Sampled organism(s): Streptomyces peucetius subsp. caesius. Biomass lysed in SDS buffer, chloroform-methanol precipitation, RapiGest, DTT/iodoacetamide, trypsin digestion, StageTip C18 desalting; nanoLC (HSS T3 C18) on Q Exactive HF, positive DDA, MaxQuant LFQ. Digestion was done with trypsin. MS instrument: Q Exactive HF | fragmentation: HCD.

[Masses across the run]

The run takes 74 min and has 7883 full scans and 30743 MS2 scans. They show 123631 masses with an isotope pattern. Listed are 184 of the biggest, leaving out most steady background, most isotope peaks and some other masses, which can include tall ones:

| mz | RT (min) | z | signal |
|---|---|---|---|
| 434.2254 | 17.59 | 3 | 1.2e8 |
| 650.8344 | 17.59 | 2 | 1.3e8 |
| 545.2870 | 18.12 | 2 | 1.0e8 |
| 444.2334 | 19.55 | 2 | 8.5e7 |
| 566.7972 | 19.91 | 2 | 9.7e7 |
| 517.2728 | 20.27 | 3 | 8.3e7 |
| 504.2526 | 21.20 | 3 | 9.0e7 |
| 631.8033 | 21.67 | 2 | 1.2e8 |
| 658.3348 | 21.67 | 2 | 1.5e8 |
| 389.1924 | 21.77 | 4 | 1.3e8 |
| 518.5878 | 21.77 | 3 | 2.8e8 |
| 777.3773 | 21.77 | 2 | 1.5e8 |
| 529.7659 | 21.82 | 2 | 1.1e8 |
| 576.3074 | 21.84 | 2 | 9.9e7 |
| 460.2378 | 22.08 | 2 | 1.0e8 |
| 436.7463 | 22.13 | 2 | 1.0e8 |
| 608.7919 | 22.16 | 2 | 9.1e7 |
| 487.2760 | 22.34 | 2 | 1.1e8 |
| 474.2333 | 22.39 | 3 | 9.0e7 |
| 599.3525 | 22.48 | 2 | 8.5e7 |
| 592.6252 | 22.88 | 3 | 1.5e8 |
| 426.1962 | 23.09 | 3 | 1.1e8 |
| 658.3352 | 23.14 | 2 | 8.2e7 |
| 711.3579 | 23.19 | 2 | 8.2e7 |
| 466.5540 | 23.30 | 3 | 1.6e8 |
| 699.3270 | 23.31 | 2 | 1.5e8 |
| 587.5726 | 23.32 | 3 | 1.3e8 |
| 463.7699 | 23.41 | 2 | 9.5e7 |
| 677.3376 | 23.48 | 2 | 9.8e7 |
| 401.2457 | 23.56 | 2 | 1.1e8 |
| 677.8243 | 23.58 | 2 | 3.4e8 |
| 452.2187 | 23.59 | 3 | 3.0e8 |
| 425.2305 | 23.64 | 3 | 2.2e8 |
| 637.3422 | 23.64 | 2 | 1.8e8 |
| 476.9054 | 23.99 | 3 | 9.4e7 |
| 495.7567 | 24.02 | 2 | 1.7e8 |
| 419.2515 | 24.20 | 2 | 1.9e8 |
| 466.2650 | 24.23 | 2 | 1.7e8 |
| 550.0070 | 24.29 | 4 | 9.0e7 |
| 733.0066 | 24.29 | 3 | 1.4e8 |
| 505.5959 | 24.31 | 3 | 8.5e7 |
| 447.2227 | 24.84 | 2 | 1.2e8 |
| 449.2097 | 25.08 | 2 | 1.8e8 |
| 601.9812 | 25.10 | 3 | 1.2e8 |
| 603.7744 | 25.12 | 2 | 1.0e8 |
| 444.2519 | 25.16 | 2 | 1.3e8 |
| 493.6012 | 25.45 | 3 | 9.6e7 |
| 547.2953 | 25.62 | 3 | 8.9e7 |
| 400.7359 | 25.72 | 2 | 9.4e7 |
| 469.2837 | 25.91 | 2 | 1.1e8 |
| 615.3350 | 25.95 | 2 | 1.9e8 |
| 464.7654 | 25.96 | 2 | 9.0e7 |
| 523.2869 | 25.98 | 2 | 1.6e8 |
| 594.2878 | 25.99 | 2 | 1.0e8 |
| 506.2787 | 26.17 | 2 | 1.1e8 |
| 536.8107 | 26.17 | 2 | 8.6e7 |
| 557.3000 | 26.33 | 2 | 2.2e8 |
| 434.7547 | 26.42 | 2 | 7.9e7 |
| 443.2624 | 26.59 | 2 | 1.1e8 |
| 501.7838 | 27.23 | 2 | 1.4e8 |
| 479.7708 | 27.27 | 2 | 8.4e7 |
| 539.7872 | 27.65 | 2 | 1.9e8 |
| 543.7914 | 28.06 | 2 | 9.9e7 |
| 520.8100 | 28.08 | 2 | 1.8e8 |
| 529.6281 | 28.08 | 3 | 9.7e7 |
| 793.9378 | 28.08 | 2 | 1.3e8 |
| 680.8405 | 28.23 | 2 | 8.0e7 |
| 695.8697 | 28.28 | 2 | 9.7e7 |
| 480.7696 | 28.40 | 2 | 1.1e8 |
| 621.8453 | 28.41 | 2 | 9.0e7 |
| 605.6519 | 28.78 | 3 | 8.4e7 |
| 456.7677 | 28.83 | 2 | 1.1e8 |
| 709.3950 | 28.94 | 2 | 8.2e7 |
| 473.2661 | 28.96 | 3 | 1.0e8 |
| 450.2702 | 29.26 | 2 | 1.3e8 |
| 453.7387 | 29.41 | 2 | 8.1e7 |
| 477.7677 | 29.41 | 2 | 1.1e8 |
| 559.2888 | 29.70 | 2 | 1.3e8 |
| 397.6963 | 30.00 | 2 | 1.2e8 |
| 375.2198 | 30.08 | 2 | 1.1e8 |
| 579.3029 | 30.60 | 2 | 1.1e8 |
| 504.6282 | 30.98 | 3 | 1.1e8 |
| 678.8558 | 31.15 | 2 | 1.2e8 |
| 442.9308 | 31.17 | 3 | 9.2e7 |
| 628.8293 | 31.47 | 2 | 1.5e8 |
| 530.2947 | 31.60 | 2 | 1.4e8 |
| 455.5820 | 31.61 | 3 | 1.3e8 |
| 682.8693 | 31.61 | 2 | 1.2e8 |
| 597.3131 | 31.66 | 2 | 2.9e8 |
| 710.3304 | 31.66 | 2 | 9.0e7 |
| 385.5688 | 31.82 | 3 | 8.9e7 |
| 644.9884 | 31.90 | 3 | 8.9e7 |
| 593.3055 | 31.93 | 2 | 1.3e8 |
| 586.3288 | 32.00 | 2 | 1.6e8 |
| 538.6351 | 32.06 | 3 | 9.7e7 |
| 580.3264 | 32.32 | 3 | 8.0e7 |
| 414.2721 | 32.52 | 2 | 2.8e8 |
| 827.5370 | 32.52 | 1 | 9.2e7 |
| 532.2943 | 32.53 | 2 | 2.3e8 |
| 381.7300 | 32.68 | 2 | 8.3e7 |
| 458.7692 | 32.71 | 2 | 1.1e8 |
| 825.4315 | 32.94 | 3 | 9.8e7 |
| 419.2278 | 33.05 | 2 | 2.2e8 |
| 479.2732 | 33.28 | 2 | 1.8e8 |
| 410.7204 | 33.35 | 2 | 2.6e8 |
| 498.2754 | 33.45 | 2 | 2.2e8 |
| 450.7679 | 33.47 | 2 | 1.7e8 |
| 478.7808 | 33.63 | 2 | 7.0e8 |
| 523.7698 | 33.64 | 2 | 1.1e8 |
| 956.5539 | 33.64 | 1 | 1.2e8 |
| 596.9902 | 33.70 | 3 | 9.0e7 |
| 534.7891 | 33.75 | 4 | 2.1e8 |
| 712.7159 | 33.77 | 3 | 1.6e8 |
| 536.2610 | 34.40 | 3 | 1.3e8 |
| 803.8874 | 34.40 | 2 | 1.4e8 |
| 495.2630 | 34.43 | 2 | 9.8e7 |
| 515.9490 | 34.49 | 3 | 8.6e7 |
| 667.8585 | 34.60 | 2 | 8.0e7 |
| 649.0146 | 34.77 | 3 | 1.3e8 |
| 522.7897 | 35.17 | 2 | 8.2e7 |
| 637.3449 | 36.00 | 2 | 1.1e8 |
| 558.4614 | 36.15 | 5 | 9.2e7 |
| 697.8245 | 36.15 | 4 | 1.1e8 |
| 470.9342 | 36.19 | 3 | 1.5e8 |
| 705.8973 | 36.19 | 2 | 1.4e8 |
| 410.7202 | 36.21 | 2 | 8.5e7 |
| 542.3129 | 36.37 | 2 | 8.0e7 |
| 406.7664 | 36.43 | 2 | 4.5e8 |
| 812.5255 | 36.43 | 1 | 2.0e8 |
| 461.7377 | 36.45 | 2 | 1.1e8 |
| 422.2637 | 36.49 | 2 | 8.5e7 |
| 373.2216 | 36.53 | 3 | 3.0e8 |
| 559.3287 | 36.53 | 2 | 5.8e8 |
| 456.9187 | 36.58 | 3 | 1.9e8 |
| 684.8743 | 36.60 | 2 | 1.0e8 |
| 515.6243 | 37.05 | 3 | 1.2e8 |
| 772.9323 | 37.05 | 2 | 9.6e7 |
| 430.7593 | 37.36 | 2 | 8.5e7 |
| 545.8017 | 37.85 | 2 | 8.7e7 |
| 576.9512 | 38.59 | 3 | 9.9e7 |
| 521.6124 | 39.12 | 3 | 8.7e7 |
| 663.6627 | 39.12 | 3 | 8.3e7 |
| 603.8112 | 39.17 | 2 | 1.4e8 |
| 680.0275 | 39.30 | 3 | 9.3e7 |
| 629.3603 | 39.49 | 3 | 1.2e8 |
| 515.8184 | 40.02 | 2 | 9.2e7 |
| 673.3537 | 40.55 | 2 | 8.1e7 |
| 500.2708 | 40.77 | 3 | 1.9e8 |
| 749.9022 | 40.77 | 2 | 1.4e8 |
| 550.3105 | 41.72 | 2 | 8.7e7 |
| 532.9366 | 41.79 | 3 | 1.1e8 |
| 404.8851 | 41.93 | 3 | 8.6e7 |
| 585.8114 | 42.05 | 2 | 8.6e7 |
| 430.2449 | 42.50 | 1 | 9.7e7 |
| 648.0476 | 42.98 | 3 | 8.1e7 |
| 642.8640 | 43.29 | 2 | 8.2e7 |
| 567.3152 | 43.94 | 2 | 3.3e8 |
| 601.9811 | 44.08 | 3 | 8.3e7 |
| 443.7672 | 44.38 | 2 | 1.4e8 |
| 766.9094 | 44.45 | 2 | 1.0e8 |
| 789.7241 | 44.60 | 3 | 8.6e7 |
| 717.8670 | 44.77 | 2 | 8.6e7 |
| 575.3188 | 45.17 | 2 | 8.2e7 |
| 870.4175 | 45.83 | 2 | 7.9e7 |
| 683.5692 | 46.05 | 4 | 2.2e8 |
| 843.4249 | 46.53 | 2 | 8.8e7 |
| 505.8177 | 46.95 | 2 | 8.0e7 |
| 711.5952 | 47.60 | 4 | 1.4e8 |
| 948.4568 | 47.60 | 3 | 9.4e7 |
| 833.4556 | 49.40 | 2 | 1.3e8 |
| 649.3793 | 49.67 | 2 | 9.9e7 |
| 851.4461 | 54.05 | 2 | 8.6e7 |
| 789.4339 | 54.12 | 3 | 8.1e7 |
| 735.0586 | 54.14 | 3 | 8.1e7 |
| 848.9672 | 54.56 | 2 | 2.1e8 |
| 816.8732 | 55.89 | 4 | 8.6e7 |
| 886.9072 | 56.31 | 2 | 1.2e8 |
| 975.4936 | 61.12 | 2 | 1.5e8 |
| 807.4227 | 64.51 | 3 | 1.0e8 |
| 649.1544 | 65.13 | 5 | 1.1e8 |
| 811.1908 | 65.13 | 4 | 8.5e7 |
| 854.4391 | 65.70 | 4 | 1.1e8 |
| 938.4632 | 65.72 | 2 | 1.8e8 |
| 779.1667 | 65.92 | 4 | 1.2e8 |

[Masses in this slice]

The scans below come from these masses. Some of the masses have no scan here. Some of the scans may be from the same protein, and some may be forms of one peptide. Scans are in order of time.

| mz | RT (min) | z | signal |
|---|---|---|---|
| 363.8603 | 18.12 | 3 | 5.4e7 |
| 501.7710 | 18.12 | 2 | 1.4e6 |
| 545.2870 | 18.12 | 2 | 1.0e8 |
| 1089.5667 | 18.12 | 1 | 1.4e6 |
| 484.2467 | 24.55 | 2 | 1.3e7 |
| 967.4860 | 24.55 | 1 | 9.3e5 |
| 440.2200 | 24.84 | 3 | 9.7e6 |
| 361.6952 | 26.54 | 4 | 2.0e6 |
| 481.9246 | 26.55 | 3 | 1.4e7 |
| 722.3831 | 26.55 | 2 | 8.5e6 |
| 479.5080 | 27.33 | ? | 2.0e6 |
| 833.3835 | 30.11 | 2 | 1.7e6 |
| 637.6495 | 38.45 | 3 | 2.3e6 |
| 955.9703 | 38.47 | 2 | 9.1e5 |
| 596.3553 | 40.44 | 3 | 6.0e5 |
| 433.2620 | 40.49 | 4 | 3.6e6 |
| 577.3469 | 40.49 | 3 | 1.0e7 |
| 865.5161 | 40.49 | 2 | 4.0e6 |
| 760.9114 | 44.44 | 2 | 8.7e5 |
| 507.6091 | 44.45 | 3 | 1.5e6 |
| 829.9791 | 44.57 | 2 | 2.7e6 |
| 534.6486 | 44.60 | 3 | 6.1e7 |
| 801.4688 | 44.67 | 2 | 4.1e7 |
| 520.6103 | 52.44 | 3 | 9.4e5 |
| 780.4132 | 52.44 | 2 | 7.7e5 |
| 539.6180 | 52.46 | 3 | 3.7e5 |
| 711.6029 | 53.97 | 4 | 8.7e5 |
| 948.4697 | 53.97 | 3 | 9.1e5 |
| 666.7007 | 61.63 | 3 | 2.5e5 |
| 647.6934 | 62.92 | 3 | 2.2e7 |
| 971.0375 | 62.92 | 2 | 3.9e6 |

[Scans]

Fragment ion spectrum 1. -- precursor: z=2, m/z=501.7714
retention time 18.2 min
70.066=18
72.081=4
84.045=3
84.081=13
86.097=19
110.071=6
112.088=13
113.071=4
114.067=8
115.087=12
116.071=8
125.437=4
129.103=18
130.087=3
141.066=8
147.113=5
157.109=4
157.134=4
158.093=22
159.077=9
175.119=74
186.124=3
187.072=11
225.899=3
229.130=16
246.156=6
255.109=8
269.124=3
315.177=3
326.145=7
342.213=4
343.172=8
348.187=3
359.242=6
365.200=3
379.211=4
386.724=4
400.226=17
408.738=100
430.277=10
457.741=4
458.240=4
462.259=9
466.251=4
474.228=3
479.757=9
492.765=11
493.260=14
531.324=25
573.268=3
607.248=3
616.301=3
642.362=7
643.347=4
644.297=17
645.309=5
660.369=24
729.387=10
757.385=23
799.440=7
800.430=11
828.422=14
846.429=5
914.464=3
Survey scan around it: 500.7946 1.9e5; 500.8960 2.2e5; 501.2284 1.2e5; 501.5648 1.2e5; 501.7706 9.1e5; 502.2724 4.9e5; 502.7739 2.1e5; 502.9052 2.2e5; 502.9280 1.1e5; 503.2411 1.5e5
What each peak is: 175.119 [y1] | 246.156 [y2] | 359.242 [y3] | 430.277 [y4] | 531.324 [y5] | 660.369 [y6] | 408.738 [y7^2] | 466.251 [y8^2] | 187.072 [b2] | 343.172 [b3] | 573.268 [b5] | 644.297 [b6] | 757.385 [b7] | 828.422 [b8] | 157.109 [y1-18] | 158.093 [y1-17] | 229.130 [y2-17] | 342.213 [y3-17] | 642.362 [y6-18] | 643.347 [y6-17] | 799.440 [y7-17] | 400.226 [y7-17^2] | 914.464 [y8-17] | 457.741 [y8-17^2] | 326.145 [b3-17] | 159.077 [a2] | 315.177 [a3] | 616.301 [a6] | 729.387 [a7] | 800.430 [a8] | 492.765 [parent-18^2] | 493.260 [parent-17^2] | 458.240 [RETA internal] | 84.045 [imm. E-18] | 86.097 [imm. L/I] | 112.088 [imm. R-17]
Candidate peptides:
* ADRETALAR (confidence 0.99)
From: Glutamate ABC transporter substrate-binding protein (OGH68_27325, A0ABY6ICR7)

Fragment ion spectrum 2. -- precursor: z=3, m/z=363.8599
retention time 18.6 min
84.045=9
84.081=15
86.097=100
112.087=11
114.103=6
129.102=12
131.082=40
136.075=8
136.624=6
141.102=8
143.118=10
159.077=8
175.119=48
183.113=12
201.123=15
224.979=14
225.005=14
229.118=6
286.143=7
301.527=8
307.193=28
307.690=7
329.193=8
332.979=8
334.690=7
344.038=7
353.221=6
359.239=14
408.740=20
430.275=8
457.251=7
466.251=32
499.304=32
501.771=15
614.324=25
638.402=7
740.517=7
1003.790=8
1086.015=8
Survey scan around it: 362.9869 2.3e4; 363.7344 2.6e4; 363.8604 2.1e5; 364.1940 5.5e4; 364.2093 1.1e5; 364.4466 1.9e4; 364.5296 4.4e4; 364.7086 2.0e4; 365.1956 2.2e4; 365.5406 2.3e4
Compared with scan 1, this peptide measures about 87.03 Da heavier. The two peak together, so the shorter may have broken off the longer in the ion source. Recurring here: scan 1's y1, y3, y4, y7^2 and y8^2.
What each peak is: 175.119 [y1] | 359.239 [y3] | 430.275 [y4] | 408.740 [y7^2] | 466.251 [y8^2] | 501.771 [y9^2] | 159.077 [b2] | 457.251 [y8-18^2] | 131.082 [a2] | 84.045 [imm. E-18] | 86.097 [imm. L/I] | 112.087 [imm. R-17]
Candidate peptides:
* SADRETALAR (confidence 0.99)
From: Glutamate ABC transporter substrate-binding protein (OGH68_27325, A0ABY6ICR7)

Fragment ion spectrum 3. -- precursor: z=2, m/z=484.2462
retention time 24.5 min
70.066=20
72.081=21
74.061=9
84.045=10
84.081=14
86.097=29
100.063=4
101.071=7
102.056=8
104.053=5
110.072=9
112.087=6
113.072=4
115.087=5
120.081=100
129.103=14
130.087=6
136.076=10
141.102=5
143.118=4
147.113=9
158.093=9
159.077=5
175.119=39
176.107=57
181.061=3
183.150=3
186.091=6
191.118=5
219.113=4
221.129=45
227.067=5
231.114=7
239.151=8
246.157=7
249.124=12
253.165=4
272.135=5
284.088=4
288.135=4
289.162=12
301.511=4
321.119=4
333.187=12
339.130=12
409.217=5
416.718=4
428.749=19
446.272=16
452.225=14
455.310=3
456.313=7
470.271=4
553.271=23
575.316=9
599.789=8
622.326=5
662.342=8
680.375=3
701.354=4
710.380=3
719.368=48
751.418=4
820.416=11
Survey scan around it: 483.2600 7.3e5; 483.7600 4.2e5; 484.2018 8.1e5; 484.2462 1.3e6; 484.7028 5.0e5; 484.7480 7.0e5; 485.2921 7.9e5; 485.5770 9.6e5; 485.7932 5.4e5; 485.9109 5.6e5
What each peak is: 175.119 [y1] | 333.187 [y3] | 446.272 [y4] | 575.316 [y5] | 662.342 [y6] | 719.368 [y7] | 820.416 [y8] | 249.124 [b2] | 158.093 [y1-17] | 701.354 [y7-18] | 231.114 [b2-18] | 288.135 [b3-18] | 221.129 [a2] | 159.077 [TG internal] | 74.061 [imm. T] | 84.045 [imm. E-18] | 86.097 [imm. L/I] | 102.056 [imm. E] | 112.087 [imm. R-17] | 120.081 [imm. F]
Candidate peptides:
* FTGSEIASR (confidence 0.99)

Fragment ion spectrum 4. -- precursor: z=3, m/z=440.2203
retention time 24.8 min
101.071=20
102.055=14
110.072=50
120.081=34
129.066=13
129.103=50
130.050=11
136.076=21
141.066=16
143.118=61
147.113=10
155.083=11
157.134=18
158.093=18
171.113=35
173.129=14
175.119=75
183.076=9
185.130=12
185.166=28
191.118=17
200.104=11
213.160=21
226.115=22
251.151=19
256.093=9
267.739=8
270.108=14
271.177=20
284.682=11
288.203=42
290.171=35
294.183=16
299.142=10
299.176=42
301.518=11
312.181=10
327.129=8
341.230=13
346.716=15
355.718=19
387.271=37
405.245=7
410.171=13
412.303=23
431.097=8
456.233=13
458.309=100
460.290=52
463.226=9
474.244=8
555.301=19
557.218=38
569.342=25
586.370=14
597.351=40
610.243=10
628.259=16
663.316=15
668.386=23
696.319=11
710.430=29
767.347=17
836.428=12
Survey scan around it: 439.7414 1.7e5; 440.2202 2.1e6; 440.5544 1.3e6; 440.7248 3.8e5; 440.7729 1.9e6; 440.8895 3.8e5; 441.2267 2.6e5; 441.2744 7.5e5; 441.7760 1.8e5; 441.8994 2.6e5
What each peak is: no assignments
Candidate peptides: not identified

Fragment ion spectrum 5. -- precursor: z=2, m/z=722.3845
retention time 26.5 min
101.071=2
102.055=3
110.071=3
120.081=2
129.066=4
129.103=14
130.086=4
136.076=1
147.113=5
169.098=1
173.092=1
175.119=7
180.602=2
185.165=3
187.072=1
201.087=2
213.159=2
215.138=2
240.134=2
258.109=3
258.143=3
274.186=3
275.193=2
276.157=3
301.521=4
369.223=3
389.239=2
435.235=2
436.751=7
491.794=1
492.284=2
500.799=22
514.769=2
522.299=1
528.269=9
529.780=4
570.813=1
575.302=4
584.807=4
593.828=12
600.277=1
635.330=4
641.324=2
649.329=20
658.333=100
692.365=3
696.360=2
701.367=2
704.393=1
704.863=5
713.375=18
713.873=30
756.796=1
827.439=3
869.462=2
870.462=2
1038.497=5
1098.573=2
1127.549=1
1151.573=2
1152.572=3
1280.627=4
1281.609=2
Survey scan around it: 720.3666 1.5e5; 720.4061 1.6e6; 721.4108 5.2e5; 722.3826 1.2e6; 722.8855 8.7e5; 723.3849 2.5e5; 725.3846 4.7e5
What each peak is: 147.113 [y1] | 276.157 [y2] | 389.239 [y3] | 575.302 [y5] | 500.799 [y8^2] | 593.828 [y10^2] | 129.066 [b2] | 258.109 [b3] | 600.277 [b6] | 869.462 [b8] | 435.235 [b8^2] | 528.269 [b10^2] | 584.807 [b11^2] | 649.329 [b12^2] | 129.103 [y1-18] | 130.086 [y1-17] | 258.143 [y2-18] | 491.794 [y8-18^2] | 492.284 [y8-17^2] | 1038.497 [b10-17] | 1151.573 [b11-17] | 1280.627 [b12-17] | 101.071 [a2] | 713.375 [parent-18^2] | 713.873 [parent-17^2] | 173.092 [AE-28 internal] | 187.072 [AD internal] | 201.087 [AE internal] | 102.055 [imm. E] | 870.462 [b8 M+1] | 1152.572 [b11-17 M+1]
Candidate peptides:
* GAEADRIRGELEK (confidence 0.99)

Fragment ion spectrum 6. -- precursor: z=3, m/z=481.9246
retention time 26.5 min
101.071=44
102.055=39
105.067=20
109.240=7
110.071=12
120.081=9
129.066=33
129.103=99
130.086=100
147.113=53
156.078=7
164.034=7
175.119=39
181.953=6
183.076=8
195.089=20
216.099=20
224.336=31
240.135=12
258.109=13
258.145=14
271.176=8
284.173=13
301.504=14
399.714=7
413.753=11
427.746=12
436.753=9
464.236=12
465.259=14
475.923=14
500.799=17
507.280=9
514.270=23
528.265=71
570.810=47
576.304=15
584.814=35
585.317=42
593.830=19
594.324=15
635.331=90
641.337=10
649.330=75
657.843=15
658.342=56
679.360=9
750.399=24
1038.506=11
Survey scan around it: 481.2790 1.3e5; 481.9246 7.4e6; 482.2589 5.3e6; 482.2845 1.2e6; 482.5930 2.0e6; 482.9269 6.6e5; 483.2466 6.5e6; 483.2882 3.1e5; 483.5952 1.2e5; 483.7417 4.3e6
Same neutral mass as scan 5, in a different charge state and at about the same time. Recurring here: scan 5's b2, b3, b10^2, b11^2, b12^2, y1, y8^2 and y10^2.
What each peak is: 147.113 [y1] | 500.799 [y8^2] | 593.830 [y10^2] | 658.342 [y11^2] | 129.066 [b2] | 258.109 [b3] | 528.265 [b10^2] | 584.814 [b11^2] | 649.330 [b12^2] | 129.103 [y1-18] | 130.086 [y1-17] | 258.145 [y2-18] | 585.317 [y10-17^2] | 1038.506 [b10-17] | 101.071 [a2] | 475.923 [parent-18^3] | 102.055 [imm. E]
Candidate peptides:
* GAEADRIRGELEK (confidence 0.99)

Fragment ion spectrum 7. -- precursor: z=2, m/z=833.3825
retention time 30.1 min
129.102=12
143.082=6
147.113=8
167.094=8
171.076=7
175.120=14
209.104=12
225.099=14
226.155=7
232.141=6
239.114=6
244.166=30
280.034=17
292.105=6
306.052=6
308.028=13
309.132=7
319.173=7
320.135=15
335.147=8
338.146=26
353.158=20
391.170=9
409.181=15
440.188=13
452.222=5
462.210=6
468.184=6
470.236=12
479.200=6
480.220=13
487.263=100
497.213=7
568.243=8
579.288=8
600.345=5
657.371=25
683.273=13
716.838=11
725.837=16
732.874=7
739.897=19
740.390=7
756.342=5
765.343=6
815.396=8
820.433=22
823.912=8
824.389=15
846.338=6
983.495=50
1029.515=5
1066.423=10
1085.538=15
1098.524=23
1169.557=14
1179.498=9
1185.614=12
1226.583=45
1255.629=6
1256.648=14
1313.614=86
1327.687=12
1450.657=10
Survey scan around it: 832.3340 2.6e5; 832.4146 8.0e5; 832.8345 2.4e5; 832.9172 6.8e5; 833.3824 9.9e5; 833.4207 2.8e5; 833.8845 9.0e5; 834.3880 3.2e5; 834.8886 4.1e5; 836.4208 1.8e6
What each peak is: 175.120 [y1] | 232.141 [y2] | 319.173 [y3] | 487.263 [y5] | 600.345 [y6] | 657.371 [y7] | 820.433 [y8] | 983.495 [y9] | 1098.524 [y10] | 1169.557 [y11] | 1226.583 [y12] | 1313.614 [y13] | 1450.657 [y14] | 725.837 [y14^2] | 353.158 [b3] | 440.188 [b4] | 497.213 [b5] | 568.243 [b6] | 683.273 [b7] | 846.338 [b8] | 1066.423 [b10] | 1179.498 [b11] | 470.236 [y5-17] | 716.838 [y14-18^2] | 335.147 [b3-18] | 479.200 [b5-18] | 824.389 [parent-18^2] | 225.099 [HS internal] | 239.114 [TH internal]
Candidate peptides:
* (cam)-GTHSGADYYGIPASGR (confidence 0.40)

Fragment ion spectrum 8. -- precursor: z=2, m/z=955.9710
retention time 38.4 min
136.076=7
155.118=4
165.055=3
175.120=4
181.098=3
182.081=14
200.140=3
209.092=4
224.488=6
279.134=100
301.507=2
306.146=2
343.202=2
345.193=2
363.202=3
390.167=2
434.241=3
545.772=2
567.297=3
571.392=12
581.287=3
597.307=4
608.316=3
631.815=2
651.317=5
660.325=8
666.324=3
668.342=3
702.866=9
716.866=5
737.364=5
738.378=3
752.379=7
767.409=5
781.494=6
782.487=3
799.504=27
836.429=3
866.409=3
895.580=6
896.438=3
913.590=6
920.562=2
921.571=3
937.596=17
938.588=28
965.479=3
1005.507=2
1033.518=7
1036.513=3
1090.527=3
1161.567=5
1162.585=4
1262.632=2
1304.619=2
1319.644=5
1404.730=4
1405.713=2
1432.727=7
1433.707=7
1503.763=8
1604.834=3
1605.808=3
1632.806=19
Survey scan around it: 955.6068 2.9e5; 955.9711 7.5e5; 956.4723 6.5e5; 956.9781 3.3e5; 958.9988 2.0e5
What each peak is: 182.081 [y1] | 279.134 [y2] | 200.140 [b2] | 363.202 [b3] | 434.241 [b4] | 597.307 [b5] | 668.342 [b6] | 767.409 [b7] | 1033.518 [b9] | 1090.527 [b10] | 545.772 [b10^2] | 1161.567 [b11] | 581.287 [b11^2] | 1262.632 [b12] | 631.815 [b12^2] | 1319.644 [b13] | 660.325 [b13^2] | 1432.727 [b14] | 716.866 [b14^2] | 1503.763 [b15] | 752.379 [b15^2] | 1632.806 [b16] | 390.167 [y3-18] | 345.193 [b3-18] | 651.317 [b6-17] | 1404.730 [a14] | 306.146 [AYA internal] | 136.076 [imm. Y]
Candidate peptides:
* KAYAYAVEHGATGIAEPY (confidence 0.99)

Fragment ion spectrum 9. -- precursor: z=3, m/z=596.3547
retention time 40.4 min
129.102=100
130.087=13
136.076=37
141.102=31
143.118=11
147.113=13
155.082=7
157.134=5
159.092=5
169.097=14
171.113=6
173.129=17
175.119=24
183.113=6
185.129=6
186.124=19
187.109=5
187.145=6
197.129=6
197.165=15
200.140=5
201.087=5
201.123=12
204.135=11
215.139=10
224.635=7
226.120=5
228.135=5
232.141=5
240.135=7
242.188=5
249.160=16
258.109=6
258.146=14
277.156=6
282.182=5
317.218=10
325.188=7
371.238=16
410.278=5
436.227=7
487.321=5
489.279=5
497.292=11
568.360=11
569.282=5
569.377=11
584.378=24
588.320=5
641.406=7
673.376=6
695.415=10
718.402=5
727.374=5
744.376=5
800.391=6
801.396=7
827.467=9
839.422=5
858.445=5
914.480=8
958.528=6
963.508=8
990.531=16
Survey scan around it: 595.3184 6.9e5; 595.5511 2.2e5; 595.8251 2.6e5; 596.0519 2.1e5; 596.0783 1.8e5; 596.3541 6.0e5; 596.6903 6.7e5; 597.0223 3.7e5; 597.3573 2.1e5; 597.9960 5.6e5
What each peak is: 147.113 [y1] | 317.218 [y3] | 487.321 [y5] | 584.378 [y6] | 827.467 [y8] | 990.531 [y9] | 186.124 [b1] | 129.102 [y1-18] | 130.087 [y1-17] | 242.188 [y2-18] | 695.415 [y7-17] | 282.182 [b2-17] | 141.102 [b2-18^2] | 228.135 [GLG internal] | 240.135 [TVG-18 internal] | 258.146 [TVG internal] | 325.188 [PGLG internal] | 136.076 [imm. Y]
Candidate peptides:
* (cam)-KITVGIKYDQPGLGLK (confidence 0.50)
* K(cam)ITVGIKYDQPGLGLK (confidence 0.25)
* KITVGIK(cam)YDQPGLGLK (confidence 0.15)
From: Glutamate ABC transporter substrate-binding protein (OGH68_27325, A0ABY6ICR7)

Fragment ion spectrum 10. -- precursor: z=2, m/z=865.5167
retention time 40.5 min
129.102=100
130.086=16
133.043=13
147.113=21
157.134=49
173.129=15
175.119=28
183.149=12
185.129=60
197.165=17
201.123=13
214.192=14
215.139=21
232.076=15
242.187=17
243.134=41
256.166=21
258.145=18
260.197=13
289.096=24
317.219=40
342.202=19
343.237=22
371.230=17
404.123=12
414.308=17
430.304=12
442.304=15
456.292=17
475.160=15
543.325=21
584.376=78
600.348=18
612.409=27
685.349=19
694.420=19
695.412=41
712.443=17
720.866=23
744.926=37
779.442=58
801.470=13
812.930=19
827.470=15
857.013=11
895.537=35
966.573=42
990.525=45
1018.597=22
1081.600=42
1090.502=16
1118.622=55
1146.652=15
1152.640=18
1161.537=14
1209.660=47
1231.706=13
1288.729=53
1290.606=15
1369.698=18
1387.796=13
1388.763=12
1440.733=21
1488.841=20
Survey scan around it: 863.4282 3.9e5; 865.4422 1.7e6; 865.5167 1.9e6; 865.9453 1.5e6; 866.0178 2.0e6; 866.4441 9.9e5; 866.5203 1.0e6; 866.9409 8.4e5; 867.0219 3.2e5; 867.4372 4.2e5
What each peak is: 147.113 [y1] | 260.197 [y2] | 317.219 [y3] | 430.304 [y4] | 584.376 [y6] | 712.443 [y7] | 827.470 [y8] | 990.525 [y9] | 1118.622 [y10] | 1231.706 [y11] | 1288.729 [y12] | 1387.796 [y13] | 1488.841 [y14] | 744.926 [y14^2] | 801.470 [y15^2] | 242.187 [b2] | 343.237 [b3] | 442.304 [b4] | 612.409 [b6] | 1018.597 [b9] | 1146.652 [b10] | 129.102 [y1-18] | 130.086 [y1-17] | 695.412 [y7-17] | 214.192 [a2] | 414.308 [a4] | 258.145 [TVG internal] | 371.230 [ITVG internal]
Candidate peptides:
* KITVGIKYDQPGLGLK (confidence 0.99)
From: Glutamate ABC transporter substrate-binding protein (OGH68_27325, A0ABY6ICR7)

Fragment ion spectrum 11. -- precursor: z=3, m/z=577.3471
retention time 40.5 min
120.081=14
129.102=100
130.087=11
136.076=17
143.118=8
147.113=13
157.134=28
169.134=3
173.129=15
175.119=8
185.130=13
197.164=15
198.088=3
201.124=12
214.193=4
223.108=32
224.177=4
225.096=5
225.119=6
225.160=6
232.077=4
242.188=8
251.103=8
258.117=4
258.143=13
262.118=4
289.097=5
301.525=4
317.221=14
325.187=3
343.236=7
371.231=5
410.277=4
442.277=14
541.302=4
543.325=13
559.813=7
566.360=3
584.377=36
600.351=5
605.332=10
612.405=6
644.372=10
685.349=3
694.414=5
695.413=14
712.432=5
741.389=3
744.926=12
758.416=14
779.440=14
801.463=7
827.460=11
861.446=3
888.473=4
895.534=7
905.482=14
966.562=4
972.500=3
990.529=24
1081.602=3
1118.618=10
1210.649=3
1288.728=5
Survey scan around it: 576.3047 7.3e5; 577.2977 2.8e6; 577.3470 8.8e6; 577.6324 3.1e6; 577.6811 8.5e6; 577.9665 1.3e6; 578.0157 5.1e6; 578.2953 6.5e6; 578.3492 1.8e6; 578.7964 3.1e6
Same neutral mass as scan 10, at another charge and at about the same time. Shared peaks include that scan's y6, y7, y8, y9, y10, y12, y14^2 and y15^2.
What each peak is: 147.113 [y1] | 317.221 [y3] | 584.377 [y6] | 712.432 [y7] | 827.460 [y8] | 990.529 [y9] | 1118.618 [y10] | 559.813 [y10^2] | 1288.728 [y12] | 694.414 [y13^2] | 744.926 [y14^2] | 801.463 [y15^2] | 242.188 [b2] | 343.236 [b3] | 612.405 [b6] | 129.102 [y1-18] | 130.087 [y1-17] | 695.413 [y7-17] | 972.500 [y9-18] | 224.177 [b2-18] | 225.160 [b2-17] | 214.193 [a2] | 258.143 [TVG internal] | 325.187 [PGLG internal] | 371.231 [ITVG internal] | 136.076 [imm. Y]
Candidate peptides:
* KITVGIKYDQPGLGLK (confidence 0.99)
From: Glutamate ABC transporter substrate-binding protein (OGH68_27325, A0ABY6ICR7)

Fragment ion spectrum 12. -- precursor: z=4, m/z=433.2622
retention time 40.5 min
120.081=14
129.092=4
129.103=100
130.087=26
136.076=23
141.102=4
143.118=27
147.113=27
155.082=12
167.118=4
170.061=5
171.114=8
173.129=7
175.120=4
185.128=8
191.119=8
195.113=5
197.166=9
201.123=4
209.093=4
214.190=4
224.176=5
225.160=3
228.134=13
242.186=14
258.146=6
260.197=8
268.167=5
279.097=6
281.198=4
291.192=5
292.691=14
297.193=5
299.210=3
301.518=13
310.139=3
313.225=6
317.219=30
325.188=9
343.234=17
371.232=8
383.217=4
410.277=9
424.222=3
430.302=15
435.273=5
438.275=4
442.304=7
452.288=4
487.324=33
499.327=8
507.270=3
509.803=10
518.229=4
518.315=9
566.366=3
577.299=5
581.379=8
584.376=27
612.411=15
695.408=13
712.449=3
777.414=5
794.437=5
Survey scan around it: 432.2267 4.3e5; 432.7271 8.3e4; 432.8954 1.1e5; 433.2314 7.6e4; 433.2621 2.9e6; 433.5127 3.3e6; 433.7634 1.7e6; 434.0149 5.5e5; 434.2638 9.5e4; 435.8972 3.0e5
Same neutral mass as scan 11, at another charge and at about the same time. Shared peaks include scan 11's b2, b3, b6, y1, y3 and y6.
What each peak is: 147.113 [y1] | 260.197 [y2] | 317.219 [y3] | 430.302 [y4] | 487.324 [y5] | 584.376 [y6] | 292.691 [y6^2] | 242.186 [b2] | 343.234 [b3] | 442.304 [b4] | 499.327 [b5] | 612.411 [b6] | 452.288 [b8^2] | 509.803 [b9^2] | 129.103 [y1-18] | 130.087 [y1-17] | 299.210 [y3-18] | 695.408 [y7-17] | 224.176 [b2-18] | 225.160 [b2-17] | 214.190 [a2] | 143.118 [GI-28 internal] | 155.082 [PG internal] | 171.114 [GI internal] | 173.129 [TV-28 internal] | 201.123 [TV internal] | 228.134 [GLG internal] | 258.146 [TVG internal] | 268.167 [PGL internal] | 279.097 [YD internal] | 325.188 [PGLG internal] | 371.232 [ITVG internal] | 438.275 [PGLGL internal] | 136.076 [imm. Y]
Candidate peptides:
* KITVGIKYDQPGLGLK (confidence 0.99)
From: Glutamate ABC transporter substrate-binding protein (OGH68_27325, A0ABY6ICR7)

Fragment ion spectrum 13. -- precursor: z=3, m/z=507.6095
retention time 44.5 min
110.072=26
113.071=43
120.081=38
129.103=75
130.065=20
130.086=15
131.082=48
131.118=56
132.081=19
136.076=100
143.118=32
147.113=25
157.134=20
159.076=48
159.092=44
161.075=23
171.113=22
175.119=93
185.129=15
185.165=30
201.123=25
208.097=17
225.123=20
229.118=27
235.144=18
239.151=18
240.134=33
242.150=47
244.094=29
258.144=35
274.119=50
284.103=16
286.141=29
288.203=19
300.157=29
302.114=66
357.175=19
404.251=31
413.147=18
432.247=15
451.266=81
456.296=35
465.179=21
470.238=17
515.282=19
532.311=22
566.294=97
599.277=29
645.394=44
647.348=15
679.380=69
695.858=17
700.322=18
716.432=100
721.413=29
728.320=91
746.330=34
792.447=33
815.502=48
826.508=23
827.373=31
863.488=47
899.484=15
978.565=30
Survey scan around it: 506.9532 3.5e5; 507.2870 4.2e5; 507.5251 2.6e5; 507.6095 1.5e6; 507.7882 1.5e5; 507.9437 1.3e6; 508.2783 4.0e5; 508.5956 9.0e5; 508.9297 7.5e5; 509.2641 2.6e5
What each peak is: 147.113 [y1] | 404.251 [y3] | 532.311 [y4] | 645.394 [y5] | 716.432 [y6] | 815.502 [y7] | 978.565 [y8] | 242.150 [b2] | 357.175 [b3] | 129.103 [y1-18] | 130.086 [y1-17] | 258.144 [y2-18] | 515.282 [y4-17] | 695.858 [y11-17^2] | 225.123 [b2-17] | 465.179 [DWY internal] | 136.076 [imm. Y] | 159.092 [imm. W]
Candidate peptides:
* LQDWYVALQKEK (confidence 0.99)
Further peaks fit a co-eluting peptide: SAVADLVAAGAHPALR, 3+, precursor 506.95. Ions: 159.076 [b2] | 175.119 [y1] | 288.203 [y2] | 456.296 [y4] | 721.413 [y7] | 792.447 [y8] | 863.488 [y9]

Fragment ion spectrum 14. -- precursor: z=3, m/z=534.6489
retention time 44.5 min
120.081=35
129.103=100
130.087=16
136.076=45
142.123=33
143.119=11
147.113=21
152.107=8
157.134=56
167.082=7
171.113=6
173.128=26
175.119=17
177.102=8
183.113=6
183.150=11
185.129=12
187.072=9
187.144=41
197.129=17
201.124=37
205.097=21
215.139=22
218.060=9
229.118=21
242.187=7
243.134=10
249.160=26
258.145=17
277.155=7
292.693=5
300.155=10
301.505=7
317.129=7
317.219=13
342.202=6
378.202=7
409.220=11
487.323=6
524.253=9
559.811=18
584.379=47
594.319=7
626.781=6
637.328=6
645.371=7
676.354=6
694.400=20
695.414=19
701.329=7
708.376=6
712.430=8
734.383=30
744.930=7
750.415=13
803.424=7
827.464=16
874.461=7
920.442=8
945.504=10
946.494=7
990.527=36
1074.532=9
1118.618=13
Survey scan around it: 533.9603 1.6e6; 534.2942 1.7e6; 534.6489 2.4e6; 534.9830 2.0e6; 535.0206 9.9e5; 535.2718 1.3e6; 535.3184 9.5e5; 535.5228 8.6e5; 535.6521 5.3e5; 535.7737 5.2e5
Against scan 10, the neutral mass is about 128.09 Da lighter. The peaks in common include that scan's y1, y3, y6, y7, y8, y9, y10 and y14^2. Shifted by that mass: scan 10's b3 to 215.139 (b2 here).
What each peak is: 147.113 [y1] | 317.219 [y3] | 487.323 [y5] | 584.379 [y6] | 292.693 [y6^2] | 712.430 [y7] | 827.464 [y8] | 990.527 [y9] | 1118.618 [y10] | 559.811 [y10^2] | 694.400 [y13^2] | 744.930 [y14^2] | 215.139 [b2] | 129.103 [y1-18] | 130.087 [y1-17] | 242.187 [y2-18] | 695.414 [y7-17] | 197.129 [b2-18] | 187.144 [a2] | 258.145 [TVG internal] | 136.076 [imm. Y]
Candidate peptides:
* ITVGIKYDQPGLGLK (confidence 0.99)
From: Glutamate ABC transporter substrate-binding protein (OGH68_27325, A0ABY6ICR7)

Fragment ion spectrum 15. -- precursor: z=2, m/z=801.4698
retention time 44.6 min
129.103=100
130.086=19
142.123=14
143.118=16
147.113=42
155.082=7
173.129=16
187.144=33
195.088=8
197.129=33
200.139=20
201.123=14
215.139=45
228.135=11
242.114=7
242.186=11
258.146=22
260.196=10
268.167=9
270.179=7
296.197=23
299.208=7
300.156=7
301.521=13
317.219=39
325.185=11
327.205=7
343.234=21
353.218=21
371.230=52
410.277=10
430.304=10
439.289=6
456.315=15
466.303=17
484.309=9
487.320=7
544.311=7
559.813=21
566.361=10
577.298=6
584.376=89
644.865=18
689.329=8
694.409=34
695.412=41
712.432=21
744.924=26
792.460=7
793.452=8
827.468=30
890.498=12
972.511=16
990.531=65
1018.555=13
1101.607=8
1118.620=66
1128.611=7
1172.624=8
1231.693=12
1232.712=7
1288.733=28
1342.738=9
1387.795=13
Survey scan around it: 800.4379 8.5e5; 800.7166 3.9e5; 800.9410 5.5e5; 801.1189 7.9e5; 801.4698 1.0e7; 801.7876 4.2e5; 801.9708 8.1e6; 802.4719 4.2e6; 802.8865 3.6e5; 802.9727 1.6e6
Same neutral mass as scan 14, at another charge and at about the same time. The peaks in common include scan 14's y6, y7, y8, y9, y10, y10^2, y13^2 and y14^2.
What each peak is: 147.113 [y1] | 260.196 [y2] | 317.219 [y3] | 430.304 [y4] | 487.320 [y5] | 584.376 [y6] | 712.432 [y7] | 827.468 [y8] | 990.531 [y9] | 1118.620 [y10] | 559.813 [y10^2] | 1231.693 [y11] | 1288.733 [y12] | 644.865 [y12^2] | 1387.795 [y13] | 694.409 [y13^2] | 744.924 [y14^2] | 215.139 [b2] | 371.230 [b4] | 484.309 [b5] | 890.498 [b8] | 1018.555 [b9] | 1172.624 [b11] | 1342.738 [b13] | 129.103 [y1-18] | 130.086 [y1-17] | 242.186 [y2-18] | 299.208 [y3-18] | 695.412 [y7-17] | 972.511 [y9-18] | 1101.607 [y10-17] | 197.129 [b2-18] | 296.197 [b3-18] | 353.218 [b4-18] | 466.303 [b5-18] | 187.144 [a2] | 343.234 [a4] | 456.315 [a5] | 792.460 [parent-18^2] | 155.082 [PG internal] | 173.129 [TV-28 internal] | 201.123 [TV internal] | 228.135 [GLG internal] | 258.146 [TVG internal] | 268.167 [PGL internal] | 270.179 [VGI internal] | 325.185 [PGLG internal]
Candidate peptides:
* ITVGIKYDQPGLGLK (confidence 0.99)
From: Glutamate ABC transporter substrate-binding protein (OGH68_27325, A0ABY6ICR7)

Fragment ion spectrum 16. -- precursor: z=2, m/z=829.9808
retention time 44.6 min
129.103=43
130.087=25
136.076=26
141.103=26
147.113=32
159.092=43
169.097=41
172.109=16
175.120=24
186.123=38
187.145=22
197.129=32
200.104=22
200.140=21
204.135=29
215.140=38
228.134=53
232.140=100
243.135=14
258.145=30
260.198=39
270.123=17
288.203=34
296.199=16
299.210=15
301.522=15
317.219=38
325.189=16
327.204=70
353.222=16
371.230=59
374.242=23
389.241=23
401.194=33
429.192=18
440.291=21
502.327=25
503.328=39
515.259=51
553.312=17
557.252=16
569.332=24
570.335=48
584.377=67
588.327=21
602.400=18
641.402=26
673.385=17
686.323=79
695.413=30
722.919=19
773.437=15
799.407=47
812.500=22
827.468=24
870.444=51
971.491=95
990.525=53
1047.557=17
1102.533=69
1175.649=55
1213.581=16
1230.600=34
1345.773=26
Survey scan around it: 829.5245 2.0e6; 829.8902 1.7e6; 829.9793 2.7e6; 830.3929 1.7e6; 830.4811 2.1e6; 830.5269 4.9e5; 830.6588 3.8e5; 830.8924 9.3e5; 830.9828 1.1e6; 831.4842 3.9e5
Against scan 15, this peptide measures about 57.02 Da heavier. Shared peaks include that scan's b2, b4, y1, y2, y3, y6, y8 and y9. Moved by the same mass, divided by the ion's charge: that scan's y10 to 1175.649, y10^2 to 588.327, y12 to 1345.773, y12^2 to 673.385, y13^2 to 722.919.
What each peak is: 147.113 [y1] | 260.198 [y2] | 317.219 [y3] | 584.377 [y6] | 827.468 [y8] | 990.525 [y9] | 1175.649 [y10] | 588.327 [y10^2] | 1345.773 [y12] | 673.385 [y12^2] | 722.919 [y13^2] | 773.437 [y14^2] | 215.140 [b2] | 371.230 [b4] | 129.103 [y1-18] | 130.087 [y1-17] | 299.210 [y3-18] | 695.413 [y7-17] | 197.129 [b2-18] | 296.199 [b3-18] | 353.222 [b4-18] | 187.145 [a2] | 228.134 [GLG internal] | 258.145 [TVG internal] | 325.189 [PGLG internal] | 136.076 [imm. Y]
Candidate peptides:
* ITVGIK(cam)YDQPGLGLK (confidence 0.75)
From: Glutamate ABC transporter substrate-binding protein (OGH68_27325, A0ABY6ICR7), if the peptide is right

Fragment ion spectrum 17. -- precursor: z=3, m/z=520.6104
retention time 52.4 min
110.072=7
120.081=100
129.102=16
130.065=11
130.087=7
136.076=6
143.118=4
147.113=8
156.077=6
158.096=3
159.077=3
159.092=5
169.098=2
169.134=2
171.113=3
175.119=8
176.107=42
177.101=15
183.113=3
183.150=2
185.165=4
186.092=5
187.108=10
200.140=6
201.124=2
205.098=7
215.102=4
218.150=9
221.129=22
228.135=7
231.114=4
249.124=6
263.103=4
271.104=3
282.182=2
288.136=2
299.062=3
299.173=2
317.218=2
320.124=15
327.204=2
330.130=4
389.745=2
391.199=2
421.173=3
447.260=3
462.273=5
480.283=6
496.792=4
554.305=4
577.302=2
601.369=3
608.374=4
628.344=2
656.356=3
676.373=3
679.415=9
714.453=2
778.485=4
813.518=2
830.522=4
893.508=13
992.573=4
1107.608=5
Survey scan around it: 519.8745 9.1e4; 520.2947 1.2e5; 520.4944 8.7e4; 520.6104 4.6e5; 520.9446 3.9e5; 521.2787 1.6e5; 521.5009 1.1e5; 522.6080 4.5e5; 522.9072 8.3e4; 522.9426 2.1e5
What each peak is: 147.113 [y1] | 218.150 [y2] | 317.218 [y3] | 480.283 [y4] | 608.374 [y5] | 679.415 [y6] | 778.485 [y7] | 389.745 [y7^2] | 893.508 [y8] | 447.260 [y8^2] | 992.573 [y9] | 496.792 [y9^2] | 1107.608 [y10] | 554.305 [y10^2] | 656.356 [y12^2] | 249.124 [b2] | 129.102 [y1-18] | 130.087 [y1-17] | 200.140 [y2-18] | 201.124 [y2-17] | 462.273 [y4-18] | 231.114 [b2-18] | 288.136 [b3-18] | 221.129 [a2] | 143.118 [VA-28 internal] | 159.077 [TG internal] | 171.113 [VA internal] | 177.101 [GF-28 internal] | 187.108 [DV-28 internal] | 205.098 [GF internal] | 215.102 [DV internal] | 263.103 [FD internal] | 320.124 [GFD internal] | 330.130 [DVD internal] | 421.173 [TGFD internal] | 120.081 [imm. F] | 136.076 [imm. Y]
Candidate peptides:
* FTGFDVDVAKYVAK (confidence 0.99)
From: Glutamate ABC transporter substrate-binding protein (OGH68_27325, A0ABY6ICR7)
Further peaks fit a co-eluting peptide: LNVLANIVGK, 2+, precursor 520.83. Ions: 228.135 [b2] | 327.204 [b3] | 601.369 [y6] | 714.453 [y7] | 813.518 [y8]

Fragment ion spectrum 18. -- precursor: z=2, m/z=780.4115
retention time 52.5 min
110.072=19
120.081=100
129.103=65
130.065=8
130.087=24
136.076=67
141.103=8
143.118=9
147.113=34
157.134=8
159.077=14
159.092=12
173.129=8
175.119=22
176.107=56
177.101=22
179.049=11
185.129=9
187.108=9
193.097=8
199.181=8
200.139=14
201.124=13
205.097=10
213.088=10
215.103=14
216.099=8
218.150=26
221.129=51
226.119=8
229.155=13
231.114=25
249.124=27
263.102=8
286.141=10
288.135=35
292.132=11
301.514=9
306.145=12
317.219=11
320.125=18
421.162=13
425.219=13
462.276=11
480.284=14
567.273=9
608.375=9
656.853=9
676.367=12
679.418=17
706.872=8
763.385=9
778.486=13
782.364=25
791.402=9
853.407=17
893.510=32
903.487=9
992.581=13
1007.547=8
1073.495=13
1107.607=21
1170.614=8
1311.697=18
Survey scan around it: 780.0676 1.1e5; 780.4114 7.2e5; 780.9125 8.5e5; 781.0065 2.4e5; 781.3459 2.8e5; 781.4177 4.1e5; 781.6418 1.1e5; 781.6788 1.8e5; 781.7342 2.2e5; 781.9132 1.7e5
Same neutral mass as scan 17, in a different charge state and at about the same time. The peaks in common include scan 17's y3, y4, y5, y6, y7, y8, y9 and y10.
What each peak is: 147.113 [y1] | 218.150 [y2] | 317.219 [y3] | 480.284 [y4] | 608.375 [y5] | 679.418 [y6] | 778.486 [y7] | 893.510 [y8] | 992.581 [y9] | 1107.607 [y10] | 1311.697 [y12] | 706.872 [y13^2] | 249.124 [b2] | 306.145 [b3] | 129.103 [y1-18] | 130.087 [y1-17] | 200.139 [y2-18] | 201.124 [y2-17] | 231.114 [b2-18] | 288.135 [b3-18] | 221.129 [a2] | 159.077 [TG internal] | 177.101 [GF-28 internal] | 187.108 [DV-28 internal] | 205.097 [GF internal] | 215.103 [DV internal] | 263.102 [FD internal] | 286.141 [DVA internal] | 320.125 [GFD internal] | 120.081 [imm. F] | 136.076 [imm. Y]
Candidate peptides:
* FTGFDVDVAKYVAK (confidence 0.99)
From: Glutamate ABC transporter substrate-binding protein (OGH68_27325, A0ABY6ICR7)

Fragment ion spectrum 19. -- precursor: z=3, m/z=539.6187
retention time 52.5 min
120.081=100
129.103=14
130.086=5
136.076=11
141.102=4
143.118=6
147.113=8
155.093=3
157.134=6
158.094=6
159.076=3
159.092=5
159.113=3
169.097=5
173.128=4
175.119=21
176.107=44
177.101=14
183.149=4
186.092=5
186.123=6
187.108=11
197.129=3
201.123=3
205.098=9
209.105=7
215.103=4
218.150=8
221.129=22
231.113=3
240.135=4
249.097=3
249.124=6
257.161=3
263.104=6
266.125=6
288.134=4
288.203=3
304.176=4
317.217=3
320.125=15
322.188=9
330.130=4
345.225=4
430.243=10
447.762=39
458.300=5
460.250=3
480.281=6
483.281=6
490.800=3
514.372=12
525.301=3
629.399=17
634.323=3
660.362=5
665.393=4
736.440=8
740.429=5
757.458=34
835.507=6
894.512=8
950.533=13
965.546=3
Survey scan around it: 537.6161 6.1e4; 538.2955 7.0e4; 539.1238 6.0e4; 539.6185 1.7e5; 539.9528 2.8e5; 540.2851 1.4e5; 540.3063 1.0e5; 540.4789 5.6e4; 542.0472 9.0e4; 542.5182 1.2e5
Relative to scan 17, this peptide measures about 57.02 Da heavier. Shared peaks include scan 17's b2, y1, y2, y3 and y4. Shifted by that mass, divided by the ion's charge: that scan's y5 to 665.393, y6 to 736.440, y7 to 835.507, y8 to 950.533, y9^2 to 525.301.
What each peak is: 147.113 [y1] | 218.150 [y2] | 317.217 [y3] | 159.113 [y3^2] | 480.281 [y4] | 665.393 [y5] | 736.440 [y6] | 835.507 [y7] | 950.533 [y8] | 525.301 [y9^2] | 249.124 [b2] | 129.103 [y1-18] | 130.086 [y1-17] | 201.123 [y2-17] | 231.113 [b2-18] | 288.134 [b3-18] | 221.129 [a2] | 320.125 [GFD internal] | 330.130 [DVD internal] | 120.081 [imm. F] | 136.076 [imm. Y]
Candidate peptides:
* FTGFDVDVAK(cam)YVAK (confidence 0.90)
From: Glutamate ABC transporter substrate-binding protein (OGH68_27325, A0ABY6ICR7)

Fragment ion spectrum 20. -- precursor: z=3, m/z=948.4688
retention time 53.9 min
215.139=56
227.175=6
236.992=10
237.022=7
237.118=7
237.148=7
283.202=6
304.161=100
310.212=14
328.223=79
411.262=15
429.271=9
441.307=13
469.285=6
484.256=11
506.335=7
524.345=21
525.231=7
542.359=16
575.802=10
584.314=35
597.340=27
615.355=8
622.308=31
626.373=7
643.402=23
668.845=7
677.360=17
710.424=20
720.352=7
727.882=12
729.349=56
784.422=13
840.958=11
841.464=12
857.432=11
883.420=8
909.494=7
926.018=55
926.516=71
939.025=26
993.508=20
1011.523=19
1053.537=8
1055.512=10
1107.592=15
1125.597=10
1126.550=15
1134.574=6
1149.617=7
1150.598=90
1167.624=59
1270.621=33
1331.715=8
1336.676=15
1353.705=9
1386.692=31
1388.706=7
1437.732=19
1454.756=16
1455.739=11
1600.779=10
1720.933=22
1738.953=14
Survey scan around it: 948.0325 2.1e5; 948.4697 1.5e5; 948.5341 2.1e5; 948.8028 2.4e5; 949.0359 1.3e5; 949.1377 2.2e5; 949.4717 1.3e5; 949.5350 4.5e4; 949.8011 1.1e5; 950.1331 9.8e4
What each peak is: 304.161 [y2] | 720.352 [y6] | 883.420 [y7] | 1055.512 [y9] | 1126.550 [y10] | 1386.692 [y12] | 1600.779 [y14] | 857.432 [y23^3] | 622.308 [b12^2] | 729.349 [b14^2] | 1270.621 [b24^2] | 1134.574 [y21-17^2] | 1053.537 [b10-18]
Candidate peptides:
* SADRETALARGDVDFIAATYSITDER (confidence 0.90)
From: Glutamate ABC transporter substrate-binding protein (OGH68_27325, A0ABY6ICR7)
Further peaks fit a co-eluting peptide: TLLITWPGSGPENVVRR, 2+, precursor 948.03. Ions: 215.139 [b2] | 328.223 [b3] | 441.307 [b4] | 542.359 [b5] | 643.402 [y5] | 926.516 [y8] | 1167.624 [y11] | 1353.705 [y12] | 1454.756 [y13] | 1720.933 [b16]

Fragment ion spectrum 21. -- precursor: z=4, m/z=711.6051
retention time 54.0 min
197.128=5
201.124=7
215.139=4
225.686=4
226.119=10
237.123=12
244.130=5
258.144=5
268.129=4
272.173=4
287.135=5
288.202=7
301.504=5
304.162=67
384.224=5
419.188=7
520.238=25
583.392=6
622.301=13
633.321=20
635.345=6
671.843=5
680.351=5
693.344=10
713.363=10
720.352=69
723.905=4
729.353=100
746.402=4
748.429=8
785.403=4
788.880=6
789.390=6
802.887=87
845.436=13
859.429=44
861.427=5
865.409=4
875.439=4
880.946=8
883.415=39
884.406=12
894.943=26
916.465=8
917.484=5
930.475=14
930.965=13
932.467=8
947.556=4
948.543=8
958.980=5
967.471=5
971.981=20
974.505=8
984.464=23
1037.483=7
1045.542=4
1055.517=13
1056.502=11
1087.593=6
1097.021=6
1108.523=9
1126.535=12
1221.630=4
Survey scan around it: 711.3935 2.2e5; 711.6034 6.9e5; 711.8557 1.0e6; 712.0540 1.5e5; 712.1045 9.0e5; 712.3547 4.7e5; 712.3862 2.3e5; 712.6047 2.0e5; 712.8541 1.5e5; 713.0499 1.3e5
Same neutral mass as scan 20, in a different charge state and at about the same time. Recurring here: scan 20's b12^2, b14^2, y2, y6, y7 and y10.
What each peak is: 304.162 [y2] | 419.188 [y3] | 520.238 [y4] | 633.321 [y5] | 720.352 [y6] | 883.415 [y7] | 984.464 [y8] | 1126.535 [y10] | 622.301 [b12^2] | 671.843 [b13^2] | 729.353 [b14^2] | 802.887 [b15^2] | 859.429 [b16^2] | 894.943 [b17^2] | 930.475 [b18^2] | 287.135 [y2-17] | 865.409 [y7-18] | 1037.483 [y9-18] | 1108.523 [y10-18] | 971.981 [b19-18^2] | 197.128 [IT-18 internal] | 201.124 [SI internal] | 215.139 [IT internal] | 226.119 [AAT-18 internal] | 244.130 [AAT internal]
Candidate peptides:
* SADRETALARGDVDFIAATYSITDER (confidence 0.99)
From: Glutamate ABC transporter substrate-binding protein (OGH68_27325, A0ABY6ICR7)

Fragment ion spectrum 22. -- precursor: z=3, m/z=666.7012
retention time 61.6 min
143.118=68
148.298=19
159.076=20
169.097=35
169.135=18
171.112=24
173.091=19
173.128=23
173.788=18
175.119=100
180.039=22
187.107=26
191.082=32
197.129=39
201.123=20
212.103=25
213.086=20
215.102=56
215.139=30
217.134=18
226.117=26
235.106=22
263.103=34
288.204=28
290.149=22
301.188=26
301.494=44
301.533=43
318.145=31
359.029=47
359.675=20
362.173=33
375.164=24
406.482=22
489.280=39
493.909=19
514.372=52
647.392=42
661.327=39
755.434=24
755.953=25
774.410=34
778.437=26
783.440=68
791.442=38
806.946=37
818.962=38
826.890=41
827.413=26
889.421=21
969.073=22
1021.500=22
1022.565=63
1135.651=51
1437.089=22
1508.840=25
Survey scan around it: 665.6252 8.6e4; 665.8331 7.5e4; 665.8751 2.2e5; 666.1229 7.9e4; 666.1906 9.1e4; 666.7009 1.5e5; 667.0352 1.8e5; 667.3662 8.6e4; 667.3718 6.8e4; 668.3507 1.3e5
What each peak is: 175.119 [y1] | 288.204 [y2] | 514.372 [y4] | 1022.565 [y8] | 1135.651 [y9] | 1508.840 [y12] | 783.440 [y13^2] | 818.962 [y14^2] | 215.102 [b2] | 362.173 [b3] | 187.107 [a2] | 226.117 [AGP internal] | 318.145 [GPY internal]
Candidate peptides:
* VDFAGPYLLAH(cam)QDLLIR (confidence 0.55)
* VDFAGPYLLAHQD(cam)LLIR (confidence 0.15)
From: Glutamate ABC transporter substrate-binding protein (OGH68_27325, A0ABY6ICR7), if the peptide is right

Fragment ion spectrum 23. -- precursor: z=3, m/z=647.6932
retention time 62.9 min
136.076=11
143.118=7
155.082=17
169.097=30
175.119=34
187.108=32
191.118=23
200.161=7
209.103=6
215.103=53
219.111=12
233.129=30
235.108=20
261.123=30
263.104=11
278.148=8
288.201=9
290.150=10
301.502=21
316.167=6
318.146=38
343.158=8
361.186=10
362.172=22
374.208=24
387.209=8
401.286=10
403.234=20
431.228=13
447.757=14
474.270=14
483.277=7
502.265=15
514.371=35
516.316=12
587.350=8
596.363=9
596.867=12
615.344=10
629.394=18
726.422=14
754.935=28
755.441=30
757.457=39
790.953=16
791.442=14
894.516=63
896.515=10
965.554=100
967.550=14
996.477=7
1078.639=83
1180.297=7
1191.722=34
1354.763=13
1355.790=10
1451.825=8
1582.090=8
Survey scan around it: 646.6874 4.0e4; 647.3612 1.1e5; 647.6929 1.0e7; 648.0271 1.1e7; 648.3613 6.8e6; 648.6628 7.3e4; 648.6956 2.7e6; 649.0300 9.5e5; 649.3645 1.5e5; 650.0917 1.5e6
What each peak is: 175.119 [y1] | 288.201 [y2] | 401.286 [y3] | 514.371 [y4] | 629.394 [y5] | 757.457 [y6] | 894.516 [y7] | 447.757 [y7^2] | 965.554 [y8] | 483.277 [y8^2] | 1078.639 [y9] | 1191.722 [y10] | 596.363 [y10^2] | 1451.825 [y12] | 726.422 [y12^2] | 754.935 [y13^2] | 215.103 [b2] | 362.172 [b3] | 474.270 [y8-18^2] | 187.108 [a2] | 155.082 [GP internal] | 191.118 [FA-28 internal] | 209.103 [AH internal] | 219.111 [FA internal] | 233.129 [PY-28 internal] | 235.108 [DF-28 internal] | 261.123 [PY internal] | 263.104 [DF internal] | 318.146 [GPY internal] | 374.208 [PYL internal] | 431.228 [GPYL internal] | 136.076 [imm. Y] | 596.867 [y10^2 M+1] | 755.441 [y13^2 M+1]
Candidate peptides:
* VDFAGPYLLAHQDLLIR (confidence 0.99)
From: Glutamate ABC transporter substrate-binding protein (OGH68_27325, A0ABY6ICR7)

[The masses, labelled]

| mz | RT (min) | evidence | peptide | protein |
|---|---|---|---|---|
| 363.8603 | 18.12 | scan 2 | SADRETALAR | Glutamate ABC transporter substrate-binding protein (A0ABY6ICR7) |
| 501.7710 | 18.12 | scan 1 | ADRETALAR | Glutamate ABC transporter substrate-binding protein (A0ABY6ICR7) |
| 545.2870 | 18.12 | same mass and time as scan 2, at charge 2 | SADRETALAR | Glutamate ABC transporter substrate-binding protein (A0ABY6ICR7) |
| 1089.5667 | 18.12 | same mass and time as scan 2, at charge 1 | SADRETALAR | Glutamate ABC transporter substrate-binding protein (A0ABY6ICR7) |
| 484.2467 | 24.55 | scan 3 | FTGSEIASR | - |
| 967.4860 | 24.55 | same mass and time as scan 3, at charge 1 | FTGSEIASR | - |
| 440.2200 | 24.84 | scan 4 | not assigned | - |
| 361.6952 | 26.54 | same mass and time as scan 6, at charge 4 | GAEADRIRGELEK | - |
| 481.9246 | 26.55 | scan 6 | GAEADRIRGELEK | - |
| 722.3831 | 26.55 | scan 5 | GAEADRIRGELEK | - |
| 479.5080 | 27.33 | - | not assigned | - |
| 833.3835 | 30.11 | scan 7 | (cam)-GTHSGADYYGIPASGR (only a guess) | - |
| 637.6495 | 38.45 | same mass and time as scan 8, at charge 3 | KAYAYAVEHGATGIAEPY | - |
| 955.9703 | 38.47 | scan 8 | KAYAYAVEHGATGIAEPY | - |
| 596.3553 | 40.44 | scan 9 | (cam)-KITVGIKYDQPGLGLK (site uncertain) | Glutamate ABC transporter substrate-binding protein (A0ABY6ICR7) |
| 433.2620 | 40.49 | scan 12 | KITVGIKYDQPGLGLK | Glutamate ABC transporter substrate-binding protein (A0ABY6ICR7) |
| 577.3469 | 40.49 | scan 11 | KITVGIKYDQPGLGLK | Glutamate ABC transporter substrate-binding protein (A0ABY6ICR7) |
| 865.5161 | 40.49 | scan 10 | KITVGIKYDQPGLGLK | Glutamate ABC transporter substrate-binding protein (A0ABY6ICR7) |
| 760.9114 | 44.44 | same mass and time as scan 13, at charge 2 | LQDWYVALQKEK | - |
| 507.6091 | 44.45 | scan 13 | LQDWYVALQKEK | - |
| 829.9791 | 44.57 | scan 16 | ITVGIK(cam)YDQPGLGLK (uncertain) | Glutamate ABC transporter substrate-binding protein (A0ABY6ICR7), if the peptide is right |
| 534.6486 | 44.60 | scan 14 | ITVGIKYDQPGLGLK | Glutamate ABC transporter substrate-binding protein (A0ABY6ICR7) |
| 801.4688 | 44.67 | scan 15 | ITVGIKYDQPGLGLK | Glutamate ABC transporter substrate-binding protein (A0ABY6ICR7) |
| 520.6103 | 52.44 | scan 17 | FTGFDVDVAKYVAK | Glutamate ABC transporter substrate-binding protein (A0ABY6ICR7) |
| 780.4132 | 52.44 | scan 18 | FTGFDVDVAKYVAK | Glutamate ABC transporter substrate-binding protein (A0ABY6ICR7) |
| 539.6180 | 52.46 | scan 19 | FTGFDVDVAK(cam)YVAK | Glutamate ABC transporter substrate-binding protein (A0ABY6ICR7) |
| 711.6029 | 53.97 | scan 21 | SADRETALARGDVDFIAATYSITDER | Glutamate ABC transporter substrate-binding protein (A0ABY6ICR7) |
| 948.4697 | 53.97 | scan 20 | SADRETALARGDVDFIAATYSITDER | Glutamate ABC transporter substrate-binding protein (A0ABY6ICR7) |
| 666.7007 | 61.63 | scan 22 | VDFAGPYLLAH(cam)QDLLIR (uncertain) | Glutamate ABC transporter substrate-binding protein (A0ABY6ICR7), if the peptide is right |
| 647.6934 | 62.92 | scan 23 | VDFAGPYLLAHQDLLIR | Glutamate ABC transporter substrate-binding protein (A0ABY6ICR7) |
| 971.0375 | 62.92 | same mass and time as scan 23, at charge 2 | VDFAGPYLLAHQDLLIR | Glutamate ABC transporter substrate-binding protein (A0ABY6ICR7) |

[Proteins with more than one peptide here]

- Scans 1, 2, 9, 10, 11, 12, 14, 15, 17, 18, 19, 20, 21 and 23: 7 peptides of Glutamate ABC transporter substrate-binding protein (OGH68_27325, A0ABY6ICR7). These scans cover residues 40-55, 61-74, 90-115 and 119-135 of its 280 residues. Scans 16 and 22 may belong here too.